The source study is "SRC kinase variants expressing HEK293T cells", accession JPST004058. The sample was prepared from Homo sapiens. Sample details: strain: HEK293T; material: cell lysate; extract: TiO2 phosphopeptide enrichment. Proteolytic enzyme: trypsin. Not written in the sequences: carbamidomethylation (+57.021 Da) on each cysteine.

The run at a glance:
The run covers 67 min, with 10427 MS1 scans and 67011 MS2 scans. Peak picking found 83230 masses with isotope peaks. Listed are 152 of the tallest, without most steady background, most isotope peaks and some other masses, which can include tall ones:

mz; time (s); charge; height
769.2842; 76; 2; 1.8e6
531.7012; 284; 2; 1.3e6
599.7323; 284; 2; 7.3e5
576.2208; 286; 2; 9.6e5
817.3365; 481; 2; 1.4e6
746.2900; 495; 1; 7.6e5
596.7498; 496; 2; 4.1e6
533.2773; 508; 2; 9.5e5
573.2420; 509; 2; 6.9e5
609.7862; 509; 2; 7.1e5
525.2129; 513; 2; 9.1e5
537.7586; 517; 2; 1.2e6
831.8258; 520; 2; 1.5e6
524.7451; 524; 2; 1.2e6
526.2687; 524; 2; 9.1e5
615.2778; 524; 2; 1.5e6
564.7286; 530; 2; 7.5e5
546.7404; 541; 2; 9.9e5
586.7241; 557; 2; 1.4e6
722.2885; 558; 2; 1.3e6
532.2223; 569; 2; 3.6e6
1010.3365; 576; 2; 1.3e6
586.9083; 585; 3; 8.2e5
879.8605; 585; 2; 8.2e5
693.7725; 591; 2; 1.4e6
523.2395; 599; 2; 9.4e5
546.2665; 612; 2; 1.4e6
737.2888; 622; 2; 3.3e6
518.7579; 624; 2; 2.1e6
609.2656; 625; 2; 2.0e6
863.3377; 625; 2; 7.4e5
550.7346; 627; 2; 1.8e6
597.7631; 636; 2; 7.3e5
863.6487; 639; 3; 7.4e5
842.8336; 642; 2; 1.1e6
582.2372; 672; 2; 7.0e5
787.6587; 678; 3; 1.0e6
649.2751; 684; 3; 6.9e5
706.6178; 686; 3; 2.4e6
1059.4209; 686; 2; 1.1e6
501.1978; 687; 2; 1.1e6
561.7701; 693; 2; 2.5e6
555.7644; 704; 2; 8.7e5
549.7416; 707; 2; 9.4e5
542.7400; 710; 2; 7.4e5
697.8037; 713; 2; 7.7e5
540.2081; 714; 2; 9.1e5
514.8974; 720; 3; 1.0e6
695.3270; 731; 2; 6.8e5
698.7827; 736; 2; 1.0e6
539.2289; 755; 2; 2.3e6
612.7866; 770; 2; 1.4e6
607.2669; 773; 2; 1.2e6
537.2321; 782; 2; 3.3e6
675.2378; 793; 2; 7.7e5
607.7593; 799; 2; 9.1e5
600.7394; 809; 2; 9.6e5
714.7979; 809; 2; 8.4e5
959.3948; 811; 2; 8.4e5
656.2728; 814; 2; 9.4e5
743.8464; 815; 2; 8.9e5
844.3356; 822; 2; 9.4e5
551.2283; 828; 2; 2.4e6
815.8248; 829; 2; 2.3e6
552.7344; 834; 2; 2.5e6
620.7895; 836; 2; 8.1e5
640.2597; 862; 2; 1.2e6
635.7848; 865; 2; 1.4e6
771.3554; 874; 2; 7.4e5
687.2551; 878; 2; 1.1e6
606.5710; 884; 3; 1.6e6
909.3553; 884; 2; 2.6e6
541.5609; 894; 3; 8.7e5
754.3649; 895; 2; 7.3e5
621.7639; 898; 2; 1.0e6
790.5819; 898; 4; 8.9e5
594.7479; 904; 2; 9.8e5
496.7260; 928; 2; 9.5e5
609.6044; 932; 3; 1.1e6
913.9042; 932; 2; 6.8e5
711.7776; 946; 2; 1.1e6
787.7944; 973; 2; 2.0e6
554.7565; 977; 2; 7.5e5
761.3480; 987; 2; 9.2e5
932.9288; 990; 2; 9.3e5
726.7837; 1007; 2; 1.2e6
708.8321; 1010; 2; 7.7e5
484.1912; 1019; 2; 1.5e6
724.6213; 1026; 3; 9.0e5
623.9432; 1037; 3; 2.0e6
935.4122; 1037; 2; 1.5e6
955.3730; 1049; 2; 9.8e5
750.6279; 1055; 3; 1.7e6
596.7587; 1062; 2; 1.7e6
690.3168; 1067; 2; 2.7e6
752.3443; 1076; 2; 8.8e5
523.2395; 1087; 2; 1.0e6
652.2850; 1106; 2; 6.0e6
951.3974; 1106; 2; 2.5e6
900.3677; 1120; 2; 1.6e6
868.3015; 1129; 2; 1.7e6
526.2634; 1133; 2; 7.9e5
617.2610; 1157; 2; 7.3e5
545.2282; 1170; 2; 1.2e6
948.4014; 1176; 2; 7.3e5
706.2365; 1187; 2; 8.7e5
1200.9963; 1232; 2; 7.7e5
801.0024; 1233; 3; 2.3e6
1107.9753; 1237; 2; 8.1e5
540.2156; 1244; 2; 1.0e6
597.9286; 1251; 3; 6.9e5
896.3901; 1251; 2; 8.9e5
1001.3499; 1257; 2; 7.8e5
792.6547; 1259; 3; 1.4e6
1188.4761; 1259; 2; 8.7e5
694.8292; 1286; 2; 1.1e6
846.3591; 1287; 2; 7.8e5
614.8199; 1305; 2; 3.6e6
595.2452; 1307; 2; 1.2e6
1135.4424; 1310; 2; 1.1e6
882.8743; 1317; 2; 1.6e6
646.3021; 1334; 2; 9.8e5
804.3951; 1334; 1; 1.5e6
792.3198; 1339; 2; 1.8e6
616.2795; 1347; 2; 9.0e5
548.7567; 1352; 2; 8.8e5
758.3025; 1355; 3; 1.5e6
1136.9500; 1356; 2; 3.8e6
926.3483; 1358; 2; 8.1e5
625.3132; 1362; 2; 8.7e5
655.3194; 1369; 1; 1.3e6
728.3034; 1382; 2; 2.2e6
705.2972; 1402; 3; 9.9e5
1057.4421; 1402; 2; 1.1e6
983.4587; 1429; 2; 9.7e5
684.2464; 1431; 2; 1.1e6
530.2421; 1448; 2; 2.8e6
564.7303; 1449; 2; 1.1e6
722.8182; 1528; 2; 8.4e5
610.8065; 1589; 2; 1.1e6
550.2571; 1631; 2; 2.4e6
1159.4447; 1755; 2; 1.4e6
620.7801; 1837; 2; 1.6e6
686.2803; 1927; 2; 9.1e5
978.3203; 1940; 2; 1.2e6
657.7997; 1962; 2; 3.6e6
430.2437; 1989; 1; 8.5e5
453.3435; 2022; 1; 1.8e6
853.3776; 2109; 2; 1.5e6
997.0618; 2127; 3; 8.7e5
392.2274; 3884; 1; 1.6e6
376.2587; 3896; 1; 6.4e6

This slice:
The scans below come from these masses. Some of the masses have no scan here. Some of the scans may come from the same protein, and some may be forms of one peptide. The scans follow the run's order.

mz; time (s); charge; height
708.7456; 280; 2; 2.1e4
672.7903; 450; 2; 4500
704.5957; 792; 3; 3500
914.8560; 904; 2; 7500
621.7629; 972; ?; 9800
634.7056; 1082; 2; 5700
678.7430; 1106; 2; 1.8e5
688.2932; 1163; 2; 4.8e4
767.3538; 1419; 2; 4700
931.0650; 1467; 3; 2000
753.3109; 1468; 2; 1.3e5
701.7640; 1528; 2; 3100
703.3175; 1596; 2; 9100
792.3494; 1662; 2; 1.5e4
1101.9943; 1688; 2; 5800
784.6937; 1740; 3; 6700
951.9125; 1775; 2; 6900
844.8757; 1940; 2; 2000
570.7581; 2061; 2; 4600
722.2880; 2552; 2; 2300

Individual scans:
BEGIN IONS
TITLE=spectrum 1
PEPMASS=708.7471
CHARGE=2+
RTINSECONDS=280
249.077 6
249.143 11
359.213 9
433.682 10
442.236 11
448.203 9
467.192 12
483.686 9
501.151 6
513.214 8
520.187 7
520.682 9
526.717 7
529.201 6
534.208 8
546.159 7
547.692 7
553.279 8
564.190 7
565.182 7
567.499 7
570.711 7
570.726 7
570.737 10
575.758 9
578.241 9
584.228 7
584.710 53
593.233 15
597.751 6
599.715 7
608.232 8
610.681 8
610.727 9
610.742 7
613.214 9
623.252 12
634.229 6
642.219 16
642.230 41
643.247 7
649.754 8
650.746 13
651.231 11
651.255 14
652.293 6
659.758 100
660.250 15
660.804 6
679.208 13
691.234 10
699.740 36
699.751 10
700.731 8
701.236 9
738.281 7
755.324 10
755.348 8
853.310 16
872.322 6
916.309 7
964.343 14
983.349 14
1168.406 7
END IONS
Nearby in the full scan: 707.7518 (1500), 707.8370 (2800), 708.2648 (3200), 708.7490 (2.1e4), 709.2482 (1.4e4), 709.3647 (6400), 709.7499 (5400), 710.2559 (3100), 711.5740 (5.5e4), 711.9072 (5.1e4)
Best hit: SDQDS(ph)DSDQPSR
Assignment confidence: 25%
Other candidates: SDQDSDSDQPS(ph)R - 20%; SDQDSDS(ph)DQPSR - 10%
The peaks do not settle the modification site.
Source protein: RNA polymerase-associated protein CTR9 homolog (CTR9, Q6PD62), if the peptide is right
Annotated peaks under the best match:
precursor-H3PO4++	659.76
precursor-H2O++	699.74

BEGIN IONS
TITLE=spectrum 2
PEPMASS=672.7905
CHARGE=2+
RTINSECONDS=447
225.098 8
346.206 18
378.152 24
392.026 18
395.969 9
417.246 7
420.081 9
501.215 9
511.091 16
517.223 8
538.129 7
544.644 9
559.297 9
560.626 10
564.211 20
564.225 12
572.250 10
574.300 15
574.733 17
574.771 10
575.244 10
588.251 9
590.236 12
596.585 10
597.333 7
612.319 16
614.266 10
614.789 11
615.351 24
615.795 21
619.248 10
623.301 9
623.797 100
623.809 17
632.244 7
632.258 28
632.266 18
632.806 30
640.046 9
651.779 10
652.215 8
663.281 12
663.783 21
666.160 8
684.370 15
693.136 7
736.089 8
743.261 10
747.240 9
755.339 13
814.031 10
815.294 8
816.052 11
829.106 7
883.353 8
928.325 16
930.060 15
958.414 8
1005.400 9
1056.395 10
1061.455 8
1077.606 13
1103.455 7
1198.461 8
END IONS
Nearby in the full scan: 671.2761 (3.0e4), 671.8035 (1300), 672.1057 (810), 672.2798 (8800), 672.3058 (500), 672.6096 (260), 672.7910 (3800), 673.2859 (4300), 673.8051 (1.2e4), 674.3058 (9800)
Best hit: no confident match

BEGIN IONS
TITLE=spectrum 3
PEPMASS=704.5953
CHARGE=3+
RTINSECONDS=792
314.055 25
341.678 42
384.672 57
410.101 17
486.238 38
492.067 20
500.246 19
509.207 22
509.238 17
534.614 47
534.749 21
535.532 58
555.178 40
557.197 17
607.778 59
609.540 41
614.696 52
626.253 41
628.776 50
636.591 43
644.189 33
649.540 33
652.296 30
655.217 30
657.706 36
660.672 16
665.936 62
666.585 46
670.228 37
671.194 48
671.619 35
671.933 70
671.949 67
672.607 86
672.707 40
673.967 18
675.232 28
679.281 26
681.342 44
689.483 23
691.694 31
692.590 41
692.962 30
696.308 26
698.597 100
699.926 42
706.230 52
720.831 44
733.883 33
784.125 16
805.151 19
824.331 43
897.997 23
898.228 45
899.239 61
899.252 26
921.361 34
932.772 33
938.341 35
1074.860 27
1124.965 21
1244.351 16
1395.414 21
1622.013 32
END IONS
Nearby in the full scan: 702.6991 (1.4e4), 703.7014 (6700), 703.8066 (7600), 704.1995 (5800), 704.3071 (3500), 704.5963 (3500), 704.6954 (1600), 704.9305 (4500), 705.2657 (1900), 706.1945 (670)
Best hit: RGGHSSVSTESESSS(ph)FHS(ph)S
Assignment confidence: 25%
Other candidates: RGGHSSVSTESESS(ph)S(ph)FHSS - 10%; RGGHSSVSTESESS(ph)SFHS(ph)S - 5%; RGGHSSVSTESES(ph)SS(ph)FHSS - 5%
The peaks do not settle the modification site.
Source protein: C-X-C chemokine receptor type 4 (CXCR4, P61073), if the peptide is right
Annotated peaks under the best match:
y3	410.10
b11-NH3++	534.75
b12++	607.78
precursor-H3PO4+++	671.93
y11++	672.71
b7	681.34
precursor-H2O+++	698.60
y7	898.23

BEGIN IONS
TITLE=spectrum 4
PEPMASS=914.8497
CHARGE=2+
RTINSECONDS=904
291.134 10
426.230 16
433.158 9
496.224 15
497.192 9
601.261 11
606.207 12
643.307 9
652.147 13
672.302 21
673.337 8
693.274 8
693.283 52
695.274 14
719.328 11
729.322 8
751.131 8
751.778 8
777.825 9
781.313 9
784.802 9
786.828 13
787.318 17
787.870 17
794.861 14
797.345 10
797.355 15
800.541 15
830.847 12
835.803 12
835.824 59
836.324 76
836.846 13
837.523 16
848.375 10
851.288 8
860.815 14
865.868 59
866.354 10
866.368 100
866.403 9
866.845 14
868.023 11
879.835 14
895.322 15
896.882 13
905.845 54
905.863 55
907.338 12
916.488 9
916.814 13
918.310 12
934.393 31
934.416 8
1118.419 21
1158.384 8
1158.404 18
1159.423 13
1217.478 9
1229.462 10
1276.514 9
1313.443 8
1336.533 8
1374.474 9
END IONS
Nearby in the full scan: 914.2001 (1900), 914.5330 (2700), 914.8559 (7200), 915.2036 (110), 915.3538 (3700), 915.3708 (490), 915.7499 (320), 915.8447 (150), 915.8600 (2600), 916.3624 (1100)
Best hit: ASPAEGSAGS(ph)PGSPTCCR
Assignment confidence: 90%
Source protein: Killer cell lectin-like receptor subfamily G member 2 (KLRG2, A4D1S0)
Annotated peaks:
y5	693.28
y14++	751.78
y16-H3PO4++	786.83
b10-H3PO4	797.35
y16++	835.82
y16++ isotope	836.32
precursor-H3PO4++	865.87
precursor-H3PO4++ isotope	866.37
b10	895.32
precursor-H2O++	905.85
y8	934.39
b13-H2O	1118.42
y10	1158.40
y11	1229.46

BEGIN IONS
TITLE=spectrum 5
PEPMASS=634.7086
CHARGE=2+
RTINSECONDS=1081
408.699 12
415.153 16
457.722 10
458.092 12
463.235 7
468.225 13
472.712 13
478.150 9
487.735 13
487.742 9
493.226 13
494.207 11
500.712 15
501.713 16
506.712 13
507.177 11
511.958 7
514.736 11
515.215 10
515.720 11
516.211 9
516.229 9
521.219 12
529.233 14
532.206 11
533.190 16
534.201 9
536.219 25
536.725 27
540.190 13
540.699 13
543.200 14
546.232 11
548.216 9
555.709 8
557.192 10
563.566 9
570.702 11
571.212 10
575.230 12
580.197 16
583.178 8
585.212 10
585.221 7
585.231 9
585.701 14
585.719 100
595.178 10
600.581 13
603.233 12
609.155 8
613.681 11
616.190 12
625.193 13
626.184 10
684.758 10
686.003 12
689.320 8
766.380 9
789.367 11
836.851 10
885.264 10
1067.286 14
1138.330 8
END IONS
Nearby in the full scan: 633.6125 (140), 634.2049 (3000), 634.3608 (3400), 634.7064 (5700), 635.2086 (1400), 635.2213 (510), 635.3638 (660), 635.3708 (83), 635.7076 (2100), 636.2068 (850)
Best hit: unidentified

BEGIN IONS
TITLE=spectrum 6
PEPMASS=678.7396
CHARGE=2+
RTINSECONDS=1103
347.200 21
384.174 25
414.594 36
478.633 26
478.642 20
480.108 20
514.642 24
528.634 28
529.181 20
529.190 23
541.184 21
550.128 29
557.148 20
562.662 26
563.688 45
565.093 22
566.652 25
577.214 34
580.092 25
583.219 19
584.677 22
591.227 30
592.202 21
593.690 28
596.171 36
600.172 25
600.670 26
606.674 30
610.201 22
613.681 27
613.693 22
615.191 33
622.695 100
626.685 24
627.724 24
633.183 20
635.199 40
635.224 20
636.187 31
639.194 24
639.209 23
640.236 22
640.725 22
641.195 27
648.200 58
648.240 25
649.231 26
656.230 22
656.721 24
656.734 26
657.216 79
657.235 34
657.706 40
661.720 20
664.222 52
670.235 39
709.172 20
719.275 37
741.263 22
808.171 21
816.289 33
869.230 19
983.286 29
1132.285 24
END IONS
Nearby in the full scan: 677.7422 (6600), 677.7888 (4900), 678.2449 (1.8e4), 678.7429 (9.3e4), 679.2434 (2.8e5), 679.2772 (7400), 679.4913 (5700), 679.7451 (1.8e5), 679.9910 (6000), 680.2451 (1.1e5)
Best hit: no confident match

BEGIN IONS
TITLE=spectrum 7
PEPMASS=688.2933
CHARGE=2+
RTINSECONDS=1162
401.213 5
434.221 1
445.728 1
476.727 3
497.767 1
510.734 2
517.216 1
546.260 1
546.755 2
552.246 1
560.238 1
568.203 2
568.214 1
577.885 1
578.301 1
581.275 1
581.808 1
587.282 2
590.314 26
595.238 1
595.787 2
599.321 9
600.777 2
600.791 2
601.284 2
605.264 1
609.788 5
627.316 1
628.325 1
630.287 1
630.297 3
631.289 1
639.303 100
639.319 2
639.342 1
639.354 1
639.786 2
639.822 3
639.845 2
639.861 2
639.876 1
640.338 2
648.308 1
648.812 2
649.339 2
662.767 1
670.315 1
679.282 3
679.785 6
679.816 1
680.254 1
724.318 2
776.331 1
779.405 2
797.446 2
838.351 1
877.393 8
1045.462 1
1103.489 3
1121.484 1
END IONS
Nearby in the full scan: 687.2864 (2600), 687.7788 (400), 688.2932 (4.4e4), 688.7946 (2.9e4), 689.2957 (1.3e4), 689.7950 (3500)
Best hit: SVAS(ph)LNRS(ph)PER
Assignment confidence: 98%
Source protein: Tyrosine-protein phosphatase non-receptor type 13 (PTPN13, Q12923)
Annotated peaks:
y3	401.21
y8-H3PO4++	510.73
b10-H3PO4++	552.25
y4	568.21
y9++	595.24
y10-H3PO4++	595.79
precursor-H3PO4++	639.30
precursor-H2O++	679.28
precursor-NH3++	679.79
y5	724.32
y6	838.35
b8-H3PO4	877.39
b10-H3PO4	1103.49

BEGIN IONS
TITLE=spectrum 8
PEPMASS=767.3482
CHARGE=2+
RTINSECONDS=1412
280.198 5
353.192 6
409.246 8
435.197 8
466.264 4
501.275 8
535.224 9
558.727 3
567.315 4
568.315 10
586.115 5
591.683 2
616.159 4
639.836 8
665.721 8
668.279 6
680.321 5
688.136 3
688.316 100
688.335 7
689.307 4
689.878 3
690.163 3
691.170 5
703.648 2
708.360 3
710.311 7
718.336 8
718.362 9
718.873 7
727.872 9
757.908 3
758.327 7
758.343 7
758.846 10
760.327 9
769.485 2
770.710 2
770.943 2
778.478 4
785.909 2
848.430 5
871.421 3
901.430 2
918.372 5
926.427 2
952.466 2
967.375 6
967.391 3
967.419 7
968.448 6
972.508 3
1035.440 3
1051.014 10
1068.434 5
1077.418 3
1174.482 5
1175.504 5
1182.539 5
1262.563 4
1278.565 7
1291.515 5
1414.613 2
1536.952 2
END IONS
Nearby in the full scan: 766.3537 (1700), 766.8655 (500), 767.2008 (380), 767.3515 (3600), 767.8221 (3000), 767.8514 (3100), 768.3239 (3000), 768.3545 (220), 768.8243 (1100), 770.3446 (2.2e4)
Best hit: GTPPLTPSDS(ph)PQTR
Assignment confidence: 90%
Source protein: Zinc finger CCHC domain-containing protein 8 (ZCCHC8, Q6NZY4)
Annotated peaks:
int. TPPL	409.25
b5	466.26
y4	501.28
b6	567.32
y5	668.28
y12++	688.32
precursor-H3PO4++	718.36
precursor-H2O++	758.34
precursor-NH3++	758.85
b9-H2O	848.43
y8	967.39
y9	1068.43
y11	1278.57

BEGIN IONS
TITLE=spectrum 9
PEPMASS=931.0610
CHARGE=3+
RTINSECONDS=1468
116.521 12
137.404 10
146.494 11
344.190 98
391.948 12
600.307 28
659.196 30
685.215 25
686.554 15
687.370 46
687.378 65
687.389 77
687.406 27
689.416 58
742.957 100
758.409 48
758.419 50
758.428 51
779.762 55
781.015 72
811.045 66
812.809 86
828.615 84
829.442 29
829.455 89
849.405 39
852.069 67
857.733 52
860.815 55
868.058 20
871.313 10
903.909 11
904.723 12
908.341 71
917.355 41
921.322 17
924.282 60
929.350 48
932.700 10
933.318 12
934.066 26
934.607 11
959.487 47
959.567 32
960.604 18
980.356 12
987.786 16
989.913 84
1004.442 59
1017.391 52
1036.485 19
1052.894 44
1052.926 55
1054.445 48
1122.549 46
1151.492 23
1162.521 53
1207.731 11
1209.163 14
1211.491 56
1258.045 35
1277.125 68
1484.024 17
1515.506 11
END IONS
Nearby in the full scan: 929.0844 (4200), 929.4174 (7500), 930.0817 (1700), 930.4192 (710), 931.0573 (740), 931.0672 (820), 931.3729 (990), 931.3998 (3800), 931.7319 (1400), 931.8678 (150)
Best hit: IQQGEEEEKES(ph)S(ph)GEIEAAPVTGTGR
Assignment confidence: 90%
Source protein: HEAT repeat-containing protein 6 (HEATR6, Q6AI08)
Annotated peaks:
y7++	344.19
y7	687.38
y8	758.42
y9	829.46
b14++	860.82
b15-H2O++	908.34
b15++	917.36
b17++	1017.39
b18++	1052.89
y22-H3PO4++	1162.52
y22++	1211.49

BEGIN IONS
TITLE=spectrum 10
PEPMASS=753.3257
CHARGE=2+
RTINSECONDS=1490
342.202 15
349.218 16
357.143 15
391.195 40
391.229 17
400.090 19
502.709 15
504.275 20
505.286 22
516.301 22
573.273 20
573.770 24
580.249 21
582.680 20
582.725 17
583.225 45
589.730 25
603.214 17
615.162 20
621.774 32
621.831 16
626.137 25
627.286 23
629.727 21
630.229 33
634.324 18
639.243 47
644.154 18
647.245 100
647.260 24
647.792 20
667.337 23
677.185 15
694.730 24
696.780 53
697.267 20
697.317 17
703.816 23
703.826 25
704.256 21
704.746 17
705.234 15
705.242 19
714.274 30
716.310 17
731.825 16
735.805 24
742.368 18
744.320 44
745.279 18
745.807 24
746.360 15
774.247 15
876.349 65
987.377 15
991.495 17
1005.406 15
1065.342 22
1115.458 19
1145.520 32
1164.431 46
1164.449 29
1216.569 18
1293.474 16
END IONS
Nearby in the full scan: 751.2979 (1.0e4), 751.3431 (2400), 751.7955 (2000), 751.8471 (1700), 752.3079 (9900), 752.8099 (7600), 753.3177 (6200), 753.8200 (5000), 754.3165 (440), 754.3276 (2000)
Best hit: LVECQY(ph)ELTDR
Assignment confidence: 99%
Source protein: ARF GTPase-activating protein GIT1 (GIT1, Q9Y2X7)
Annotated peaks:
b3	342.20
y3	391.20
y7++	502.71
y4	504.28
y8++	582.73
y9++	647.25
y10++	696.78
precursor-H2O++	744.32
y6	876.35
y7-NH3	987.38
b8	1115.46
y8	1164.43
y9	1293.47

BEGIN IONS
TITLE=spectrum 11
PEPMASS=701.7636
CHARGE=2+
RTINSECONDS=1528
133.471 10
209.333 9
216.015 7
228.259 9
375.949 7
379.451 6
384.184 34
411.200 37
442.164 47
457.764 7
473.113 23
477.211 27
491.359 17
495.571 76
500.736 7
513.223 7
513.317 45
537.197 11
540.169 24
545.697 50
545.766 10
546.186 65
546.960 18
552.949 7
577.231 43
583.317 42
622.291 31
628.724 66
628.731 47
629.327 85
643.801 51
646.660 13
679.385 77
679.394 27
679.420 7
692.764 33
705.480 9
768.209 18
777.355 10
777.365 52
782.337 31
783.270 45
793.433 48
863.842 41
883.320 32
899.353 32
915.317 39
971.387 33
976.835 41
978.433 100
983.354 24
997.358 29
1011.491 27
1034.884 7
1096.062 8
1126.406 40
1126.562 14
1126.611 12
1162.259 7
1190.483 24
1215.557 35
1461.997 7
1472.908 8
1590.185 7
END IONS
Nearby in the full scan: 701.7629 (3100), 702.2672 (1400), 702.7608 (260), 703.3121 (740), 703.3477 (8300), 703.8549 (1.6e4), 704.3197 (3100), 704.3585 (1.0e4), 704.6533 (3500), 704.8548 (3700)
Best hit: FEENTY(ph)CFGR
Assignment confidence: 90%
Source protein: Complex I assembly factor ACAD9, mitochondrial (ACAD9, Q9H845)
Annotated peaks:
y6++	442.16
precursor-H2O++	692.76
y6	883.32
y7	997.36
y8	1126.41

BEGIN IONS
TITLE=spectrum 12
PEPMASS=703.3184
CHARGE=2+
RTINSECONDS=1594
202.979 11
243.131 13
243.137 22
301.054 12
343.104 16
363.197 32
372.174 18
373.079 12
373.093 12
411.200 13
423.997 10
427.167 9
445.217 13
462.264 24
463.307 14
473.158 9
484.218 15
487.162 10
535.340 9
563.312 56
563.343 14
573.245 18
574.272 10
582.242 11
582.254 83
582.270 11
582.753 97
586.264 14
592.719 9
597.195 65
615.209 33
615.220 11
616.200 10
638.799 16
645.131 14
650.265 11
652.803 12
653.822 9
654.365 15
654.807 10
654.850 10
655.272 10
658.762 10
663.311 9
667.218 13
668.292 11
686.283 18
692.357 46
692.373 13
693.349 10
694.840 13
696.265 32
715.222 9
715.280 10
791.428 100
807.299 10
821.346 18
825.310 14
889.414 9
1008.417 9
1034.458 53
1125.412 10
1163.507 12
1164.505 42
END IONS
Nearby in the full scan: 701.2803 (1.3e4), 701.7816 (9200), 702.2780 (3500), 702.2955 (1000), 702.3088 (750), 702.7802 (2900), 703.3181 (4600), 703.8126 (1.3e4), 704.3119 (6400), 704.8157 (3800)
Best hit: EIEY(ph)VETVTSR
Assignment confidence: 99%
Source protein: BAR/IMD domain-containing adapter protein 2-like 1 (BAIAP2L1, Q9UHR4)
Annotated peaks:
b2	243.13
int. Y(ph)V	343.10
y3	363.20
b3	372.17
int. EY(ph)	373.08
y4	462.26
y5	563.31
y9-H2O++	573.25
y9++	582.25
y9++ isotope	582.75
b4-H2O	597.20
b4	615.21
y10++	638.80
y6	692.36
b5-H2O	696.27
y7	791.43
b6-H2O	825.31
y8	1034.46
y9	1163.51

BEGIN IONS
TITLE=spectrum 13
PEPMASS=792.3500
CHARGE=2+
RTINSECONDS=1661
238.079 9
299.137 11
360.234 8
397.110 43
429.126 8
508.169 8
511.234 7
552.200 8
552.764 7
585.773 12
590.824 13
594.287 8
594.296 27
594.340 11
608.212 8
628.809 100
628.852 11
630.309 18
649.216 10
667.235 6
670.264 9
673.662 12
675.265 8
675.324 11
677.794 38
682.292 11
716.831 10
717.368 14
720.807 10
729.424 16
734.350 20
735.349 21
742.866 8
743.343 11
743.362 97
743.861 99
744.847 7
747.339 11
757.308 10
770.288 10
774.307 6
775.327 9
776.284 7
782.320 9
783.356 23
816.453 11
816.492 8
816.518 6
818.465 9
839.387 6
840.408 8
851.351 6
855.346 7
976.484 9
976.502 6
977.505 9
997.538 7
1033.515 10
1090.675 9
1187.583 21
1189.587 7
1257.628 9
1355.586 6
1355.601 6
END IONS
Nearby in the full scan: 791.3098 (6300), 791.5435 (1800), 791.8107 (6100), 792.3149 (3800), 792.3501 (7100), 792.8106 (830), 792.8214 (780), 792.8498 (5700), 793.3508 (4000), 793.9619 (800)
Best hit: TQS(ph)PGGCSAEAVLAR
Assignment confidence: 90%
Source protein: Protein HEXIM2 (HEXIM2, Q96MH2)
Annotated peaks:
b3-H3PO4	299.14
b3	397.11
y12-NH3++	585.77
y12++	594.30
b6	608.21
y13-H3PO4++	628.81
b7-H3PO4	670.26
y13++	677.79
y7	729.42
precursor-H3PO4++	743.36
precursor-H3PO4++ isotope	743.86
y8	816.45
y9	976.48
y10	1033.52
y12	1187.58

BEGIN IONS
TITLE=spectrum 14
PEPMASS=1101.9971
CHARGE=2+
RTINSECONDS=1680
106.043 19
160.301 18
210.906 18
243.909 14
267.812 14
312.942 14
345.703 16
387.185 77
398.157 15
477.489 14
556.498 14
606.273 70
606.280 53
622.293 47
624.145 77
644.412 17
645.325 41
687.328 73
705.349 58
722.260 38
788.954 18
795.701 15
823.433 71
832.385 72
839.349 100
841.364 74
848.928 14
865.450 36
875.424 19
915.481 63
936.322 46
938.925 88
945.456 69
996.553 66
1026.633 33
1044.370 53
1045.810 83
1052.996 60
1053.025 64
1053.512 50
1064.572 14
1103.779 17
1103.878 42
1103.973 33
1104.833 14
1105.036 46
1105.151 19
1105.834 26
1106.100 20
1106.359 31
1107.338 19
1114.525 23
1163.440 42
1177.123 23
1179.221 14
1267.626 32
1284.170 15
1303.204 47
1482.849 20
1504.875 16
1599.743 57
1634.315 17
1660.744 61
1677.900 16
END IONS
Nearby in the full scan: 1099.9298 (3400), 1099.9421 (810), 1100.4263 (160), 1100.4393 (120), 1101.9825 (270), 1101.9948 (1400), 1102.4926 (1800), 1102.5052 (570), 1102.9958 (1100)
Best hit: TPESQPDT(ph)PPGTPLVSQDEK
Assignment confidence: 60%
Other candidates: T(ph)PESQPDTPPGTPLVSQDEK - 15%; TPESQPDTPPGT(ph)PLVSQDEK - 10%
The peaks do not settle the modification site.
Source protein: Bifunctional polynucleotide phosphatase/kinase (PNKP, Q96T60)
Annotated peaks under the best match:
y5	606.27
b6-H2O	622.29
y6-H2O	687.33
y6	705.35
y8	915.48
b8	936.32
precursor-H3PO4++	1053.00
y15	1660.74

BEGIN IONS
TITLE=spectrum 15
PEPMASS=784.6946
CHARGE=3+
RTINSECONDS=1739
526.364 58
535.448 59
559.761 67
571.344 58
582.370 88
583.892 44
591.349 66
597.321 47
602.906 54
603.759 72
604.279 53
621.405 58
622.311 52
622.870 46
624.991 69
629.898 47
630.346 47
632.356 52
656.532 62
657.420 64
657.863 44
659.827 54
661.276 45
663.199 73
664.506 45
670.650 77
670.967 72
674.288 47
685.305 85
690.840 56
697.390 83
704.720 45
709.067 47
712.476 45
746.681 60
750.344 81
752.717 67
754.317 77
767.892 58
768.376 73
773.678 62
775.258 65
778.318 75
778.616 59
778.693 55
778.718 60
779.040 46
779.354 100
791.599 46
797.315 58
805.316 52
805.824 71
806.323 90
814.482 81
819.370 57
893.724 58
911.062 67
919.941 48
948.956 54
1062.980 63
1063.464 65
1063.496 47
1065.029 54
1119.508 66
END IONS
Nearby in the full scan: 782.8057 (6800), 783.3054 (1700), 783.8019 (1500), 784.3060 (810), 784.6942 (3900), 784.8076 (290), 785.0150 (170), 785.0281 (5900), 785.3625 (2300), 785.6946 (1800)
Best hit: NIDDGTSDRPY(ph)SHALVAGIDR
Assignment confidence: 85%
Source protein: Large ribosomal subunit protein eL27 (RPL27, P61353)
Annotated peaks:
y6	630.35
y20+++	746.68
y13++	767.89
precursor-H2O+++	778.69
b14++	805.32
b14++ isotope	805.82
b14++ 2nd isotope	806.32
y8	814.48
y19++	1062.98
y20++	1119.51

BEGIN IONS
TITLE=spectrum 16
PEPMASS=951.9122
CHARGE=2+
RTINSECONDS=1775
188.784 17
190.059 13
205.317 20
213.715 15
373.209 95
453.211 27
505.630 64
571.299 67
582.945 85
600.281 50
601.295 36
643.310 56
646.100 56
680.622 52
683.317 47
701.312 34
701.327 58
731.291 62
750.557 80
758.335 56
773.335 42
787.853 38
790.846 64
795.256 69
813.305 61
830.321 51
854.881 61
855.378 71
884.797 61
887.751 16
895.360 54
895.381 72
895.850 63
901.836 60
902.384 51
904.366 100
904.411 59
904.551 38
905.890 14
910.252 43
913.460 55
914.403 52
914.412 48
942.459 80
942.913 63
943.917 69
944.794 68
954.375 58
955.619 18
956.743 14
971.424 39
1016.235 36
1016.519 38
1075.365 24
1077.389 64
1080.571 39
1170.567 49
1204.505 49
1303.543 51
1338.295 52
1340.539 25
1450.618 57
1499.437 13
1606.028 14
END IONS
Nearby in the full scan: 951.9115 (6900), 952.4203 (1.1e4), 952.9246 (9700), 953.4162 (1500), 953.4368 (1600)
Best hit: VHTDFTPSPY(ph)DTDSLK
Assignment confidence: 90%
Source protein: SAM and SH3 domain-containing protein 1 (SASH1, O94885) (or a close relative)
Annotated peaks:
b4	453.21
b5	600.28
b6-H2O	683.32
b6	701.33
b14-H2O++	813.31
y15++	902.38
precursor-H2O++	942.91
y11	1303.54
b11	1340.54
y12	1450.62

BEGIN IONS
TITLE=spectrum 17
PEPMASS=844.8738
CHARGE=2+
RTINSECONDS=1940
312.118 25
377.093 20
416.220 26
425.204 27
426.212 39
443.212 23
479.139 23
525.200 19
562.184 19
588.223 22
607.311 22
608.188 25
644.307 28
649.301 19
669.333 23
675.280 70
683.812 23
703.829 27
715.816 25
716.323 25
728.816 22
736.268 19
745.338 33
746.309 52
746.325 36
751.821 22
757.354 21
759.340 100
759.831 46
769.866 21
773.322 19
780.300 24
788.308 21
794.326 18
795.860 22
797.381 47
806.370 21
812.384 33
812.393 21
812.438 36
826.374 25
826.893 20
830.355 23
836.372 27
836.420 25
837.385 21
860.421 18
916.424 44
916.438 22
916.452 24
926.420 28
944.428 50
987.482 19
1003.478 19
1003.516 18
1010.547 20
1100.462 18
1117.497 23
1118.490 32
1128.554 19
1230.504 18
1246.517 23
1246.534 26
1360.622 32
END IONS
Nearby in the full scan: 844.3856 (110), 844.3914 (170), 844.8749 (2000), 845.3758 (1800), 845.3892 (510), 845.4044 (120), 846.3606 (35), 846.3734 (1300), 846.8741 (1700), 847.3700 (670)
Best hit: EAELENSGLALY(ph)DGK
Assignment confidence: 99%
Source protein: Zinc finger CCHC domain-containing protein 8 (ZCCHC8, Q6NZY4)
Annotated peaks:
b3-H2O	312.12
b4-H2O	425.20
b4	443.21
y4	562.18
y5	675.28
a7	745.34
y6	746.31
b7	773.32
b8	830.36
precursor-NH3++	836.37
y8	916.42
b9-NH3	926.42
y10-NH3	1100.46
y10	1117.50
y11	1246.53

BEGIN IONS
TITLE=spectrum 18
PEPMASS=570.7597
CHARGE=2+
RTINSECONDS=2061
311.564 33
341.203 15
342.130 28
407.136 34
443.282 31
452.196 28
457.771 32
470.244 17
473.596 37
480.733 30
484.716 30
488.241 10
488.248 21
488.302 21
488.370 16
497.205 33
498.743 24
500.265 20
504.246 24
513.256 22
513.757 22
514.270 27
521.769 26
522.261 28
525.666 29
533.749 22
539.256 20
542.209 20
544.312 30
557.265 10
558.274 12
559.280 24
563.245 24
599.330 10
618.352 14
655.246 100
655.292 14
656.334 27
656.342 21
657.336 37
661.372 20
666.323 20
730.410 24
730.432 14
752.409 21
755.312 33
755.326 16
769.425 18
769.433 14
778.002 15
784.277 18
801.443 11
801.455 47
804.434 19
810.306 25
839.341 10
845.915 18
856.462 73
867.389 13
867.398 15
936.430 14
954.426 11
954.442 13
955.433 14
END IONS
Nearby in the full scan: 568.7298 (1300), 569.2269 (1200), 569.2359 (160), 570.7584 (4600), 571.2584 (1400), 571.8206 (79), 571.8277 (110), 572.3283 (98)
Best hit: WSIVS(ph)SPER
Assignment confidence: 85%
Other candidates: WSIVSS(ph)PER - 15%
The peaks do not settle the modification site.
Source protein: Tyrosine-protein phosphatase non-receptor type 13 (PTPN13, Q12923)
Annotated peaks under the best match:
y4-H2O	470.24
y4	488.25
precursor-H3PO4++	521.77
y5-H3PO4	557.27
y5	655.25
y6-H3PO4	656.33
y7-H3PO4	769.43
y8-H3PO4	856.46
y7	867.40
y8-H2O	936.43
y8	954.43

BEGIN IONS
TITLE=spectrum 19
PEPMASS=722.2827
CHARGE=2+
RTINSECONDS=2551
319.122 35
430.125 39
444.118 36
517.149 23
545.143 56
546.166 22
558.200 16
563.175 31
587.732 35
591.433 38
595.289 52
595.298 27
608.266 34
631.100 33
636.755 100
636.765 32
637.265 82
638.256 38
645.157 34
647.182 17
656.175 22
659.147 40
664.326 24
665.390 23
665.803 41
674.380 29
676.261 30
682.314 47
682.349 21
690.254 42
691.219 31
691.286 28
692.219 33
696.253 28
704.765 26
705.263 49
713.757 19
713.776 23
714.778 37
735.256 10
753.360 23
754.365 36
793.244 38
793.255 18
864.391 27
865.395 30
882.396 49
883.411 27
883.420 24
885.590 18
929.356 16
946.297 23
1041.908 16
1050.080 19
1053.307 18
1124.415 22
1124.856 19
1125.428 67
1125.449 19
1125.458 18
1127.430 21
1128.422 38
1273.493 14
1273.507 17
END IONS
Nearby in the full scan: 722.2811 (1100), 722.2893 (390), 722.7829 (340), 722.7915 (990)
Best hit: GNFY(ph)EASDWFK
Assignment confidence: 99%
Source protein: RNA polymerase-associated protein CTR9 homolog (CTR9, Q6PD62)
Annotated peaks:
int. Y(ph)EA	444.12
b4-NH3	545.14
y4	595.29
y9++	636.76
y5	682.31
b5	691.22
precursor-NH3++	713.78
y6	753.36
y7-H2O	864.39
y7-H2O isotope	865.40
y7	882.40
b8-H2O	946.30
y8	1125.43

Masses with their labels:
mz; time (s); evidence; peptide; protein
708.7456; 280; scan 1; SDQDS(ph)DSDQPSR (only a guess); CTR9, if the peptide is right
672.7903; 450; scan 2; unknown; -
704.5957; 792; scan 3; RGGHSSVSTESESSS(ph)FHS(ph)S (only a guess); CXCR4, if the peptide is right
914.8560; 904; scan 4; ASPAEGSAGS(ph)PGSPTCCR; KLRG2
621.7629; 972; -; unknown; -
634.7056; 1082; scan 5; unknown; -
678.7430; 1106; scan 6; unknown; -
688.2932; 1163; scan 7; SVAS(ph)LNRS(ph)PER; PTPN13
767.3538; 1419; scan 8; GTPPLTPSDS(ph)PQTR; ZCCHC8
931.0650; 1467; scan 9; IQQGEEEEKES(ph)S(ph)GEIEAAPVTGTGR; HEATR6
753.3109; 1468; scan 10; LVECQY(ph)ELTDR; GIT1
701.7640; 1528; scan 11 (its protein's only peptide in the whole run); FEENTY(ph)CFGR; ACAD9 (rests on one peptide)
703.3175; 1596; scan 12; EIEY(ph)VETVTSR; BAIAP2L1
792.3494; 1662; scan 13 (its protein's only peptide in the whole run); TQS(ph)PGGCSAEAVLAR; HEXIM2 (rests on one peptide)
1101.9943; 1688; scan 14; TPESQPDT(ph)PPGTPLVSQDEK (site uncertain); PNKP
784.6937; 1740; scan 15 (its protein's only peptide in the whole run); NIDDGTSDRPY(ph)SHALVAGIDR; RPL27 (rests on one peptide)
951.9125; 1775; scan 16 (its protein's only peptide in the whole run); VHTDFTPSPY(ph)DTDSLK; SASH1 (or a close relative) (rests on one peptide)
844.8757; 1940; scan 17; EAELENSGLALY(ph)DGK; ZCCHC8
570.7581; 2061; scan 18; WSIVS(ph)SPER (site uncertain); PTPN13
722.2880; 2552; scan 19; GNFY(ph)EASDWFK; CTR9

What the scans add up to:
- Scans 7 and 18: 2 peptides of Tyrosine-protein phosphatase non-receptor type 13 (PTPN13, Q12923). These scans cover residues 1026-1036 and 1081-1089 of its 2485 residues.
- Scans 8 and 17: 2 peptides of Zinc finger CCHC domain-containing protein 8 (ZCCHC8, Q6NZY4). These scans cover residues 325-339 and 491-504 of its 707 residues.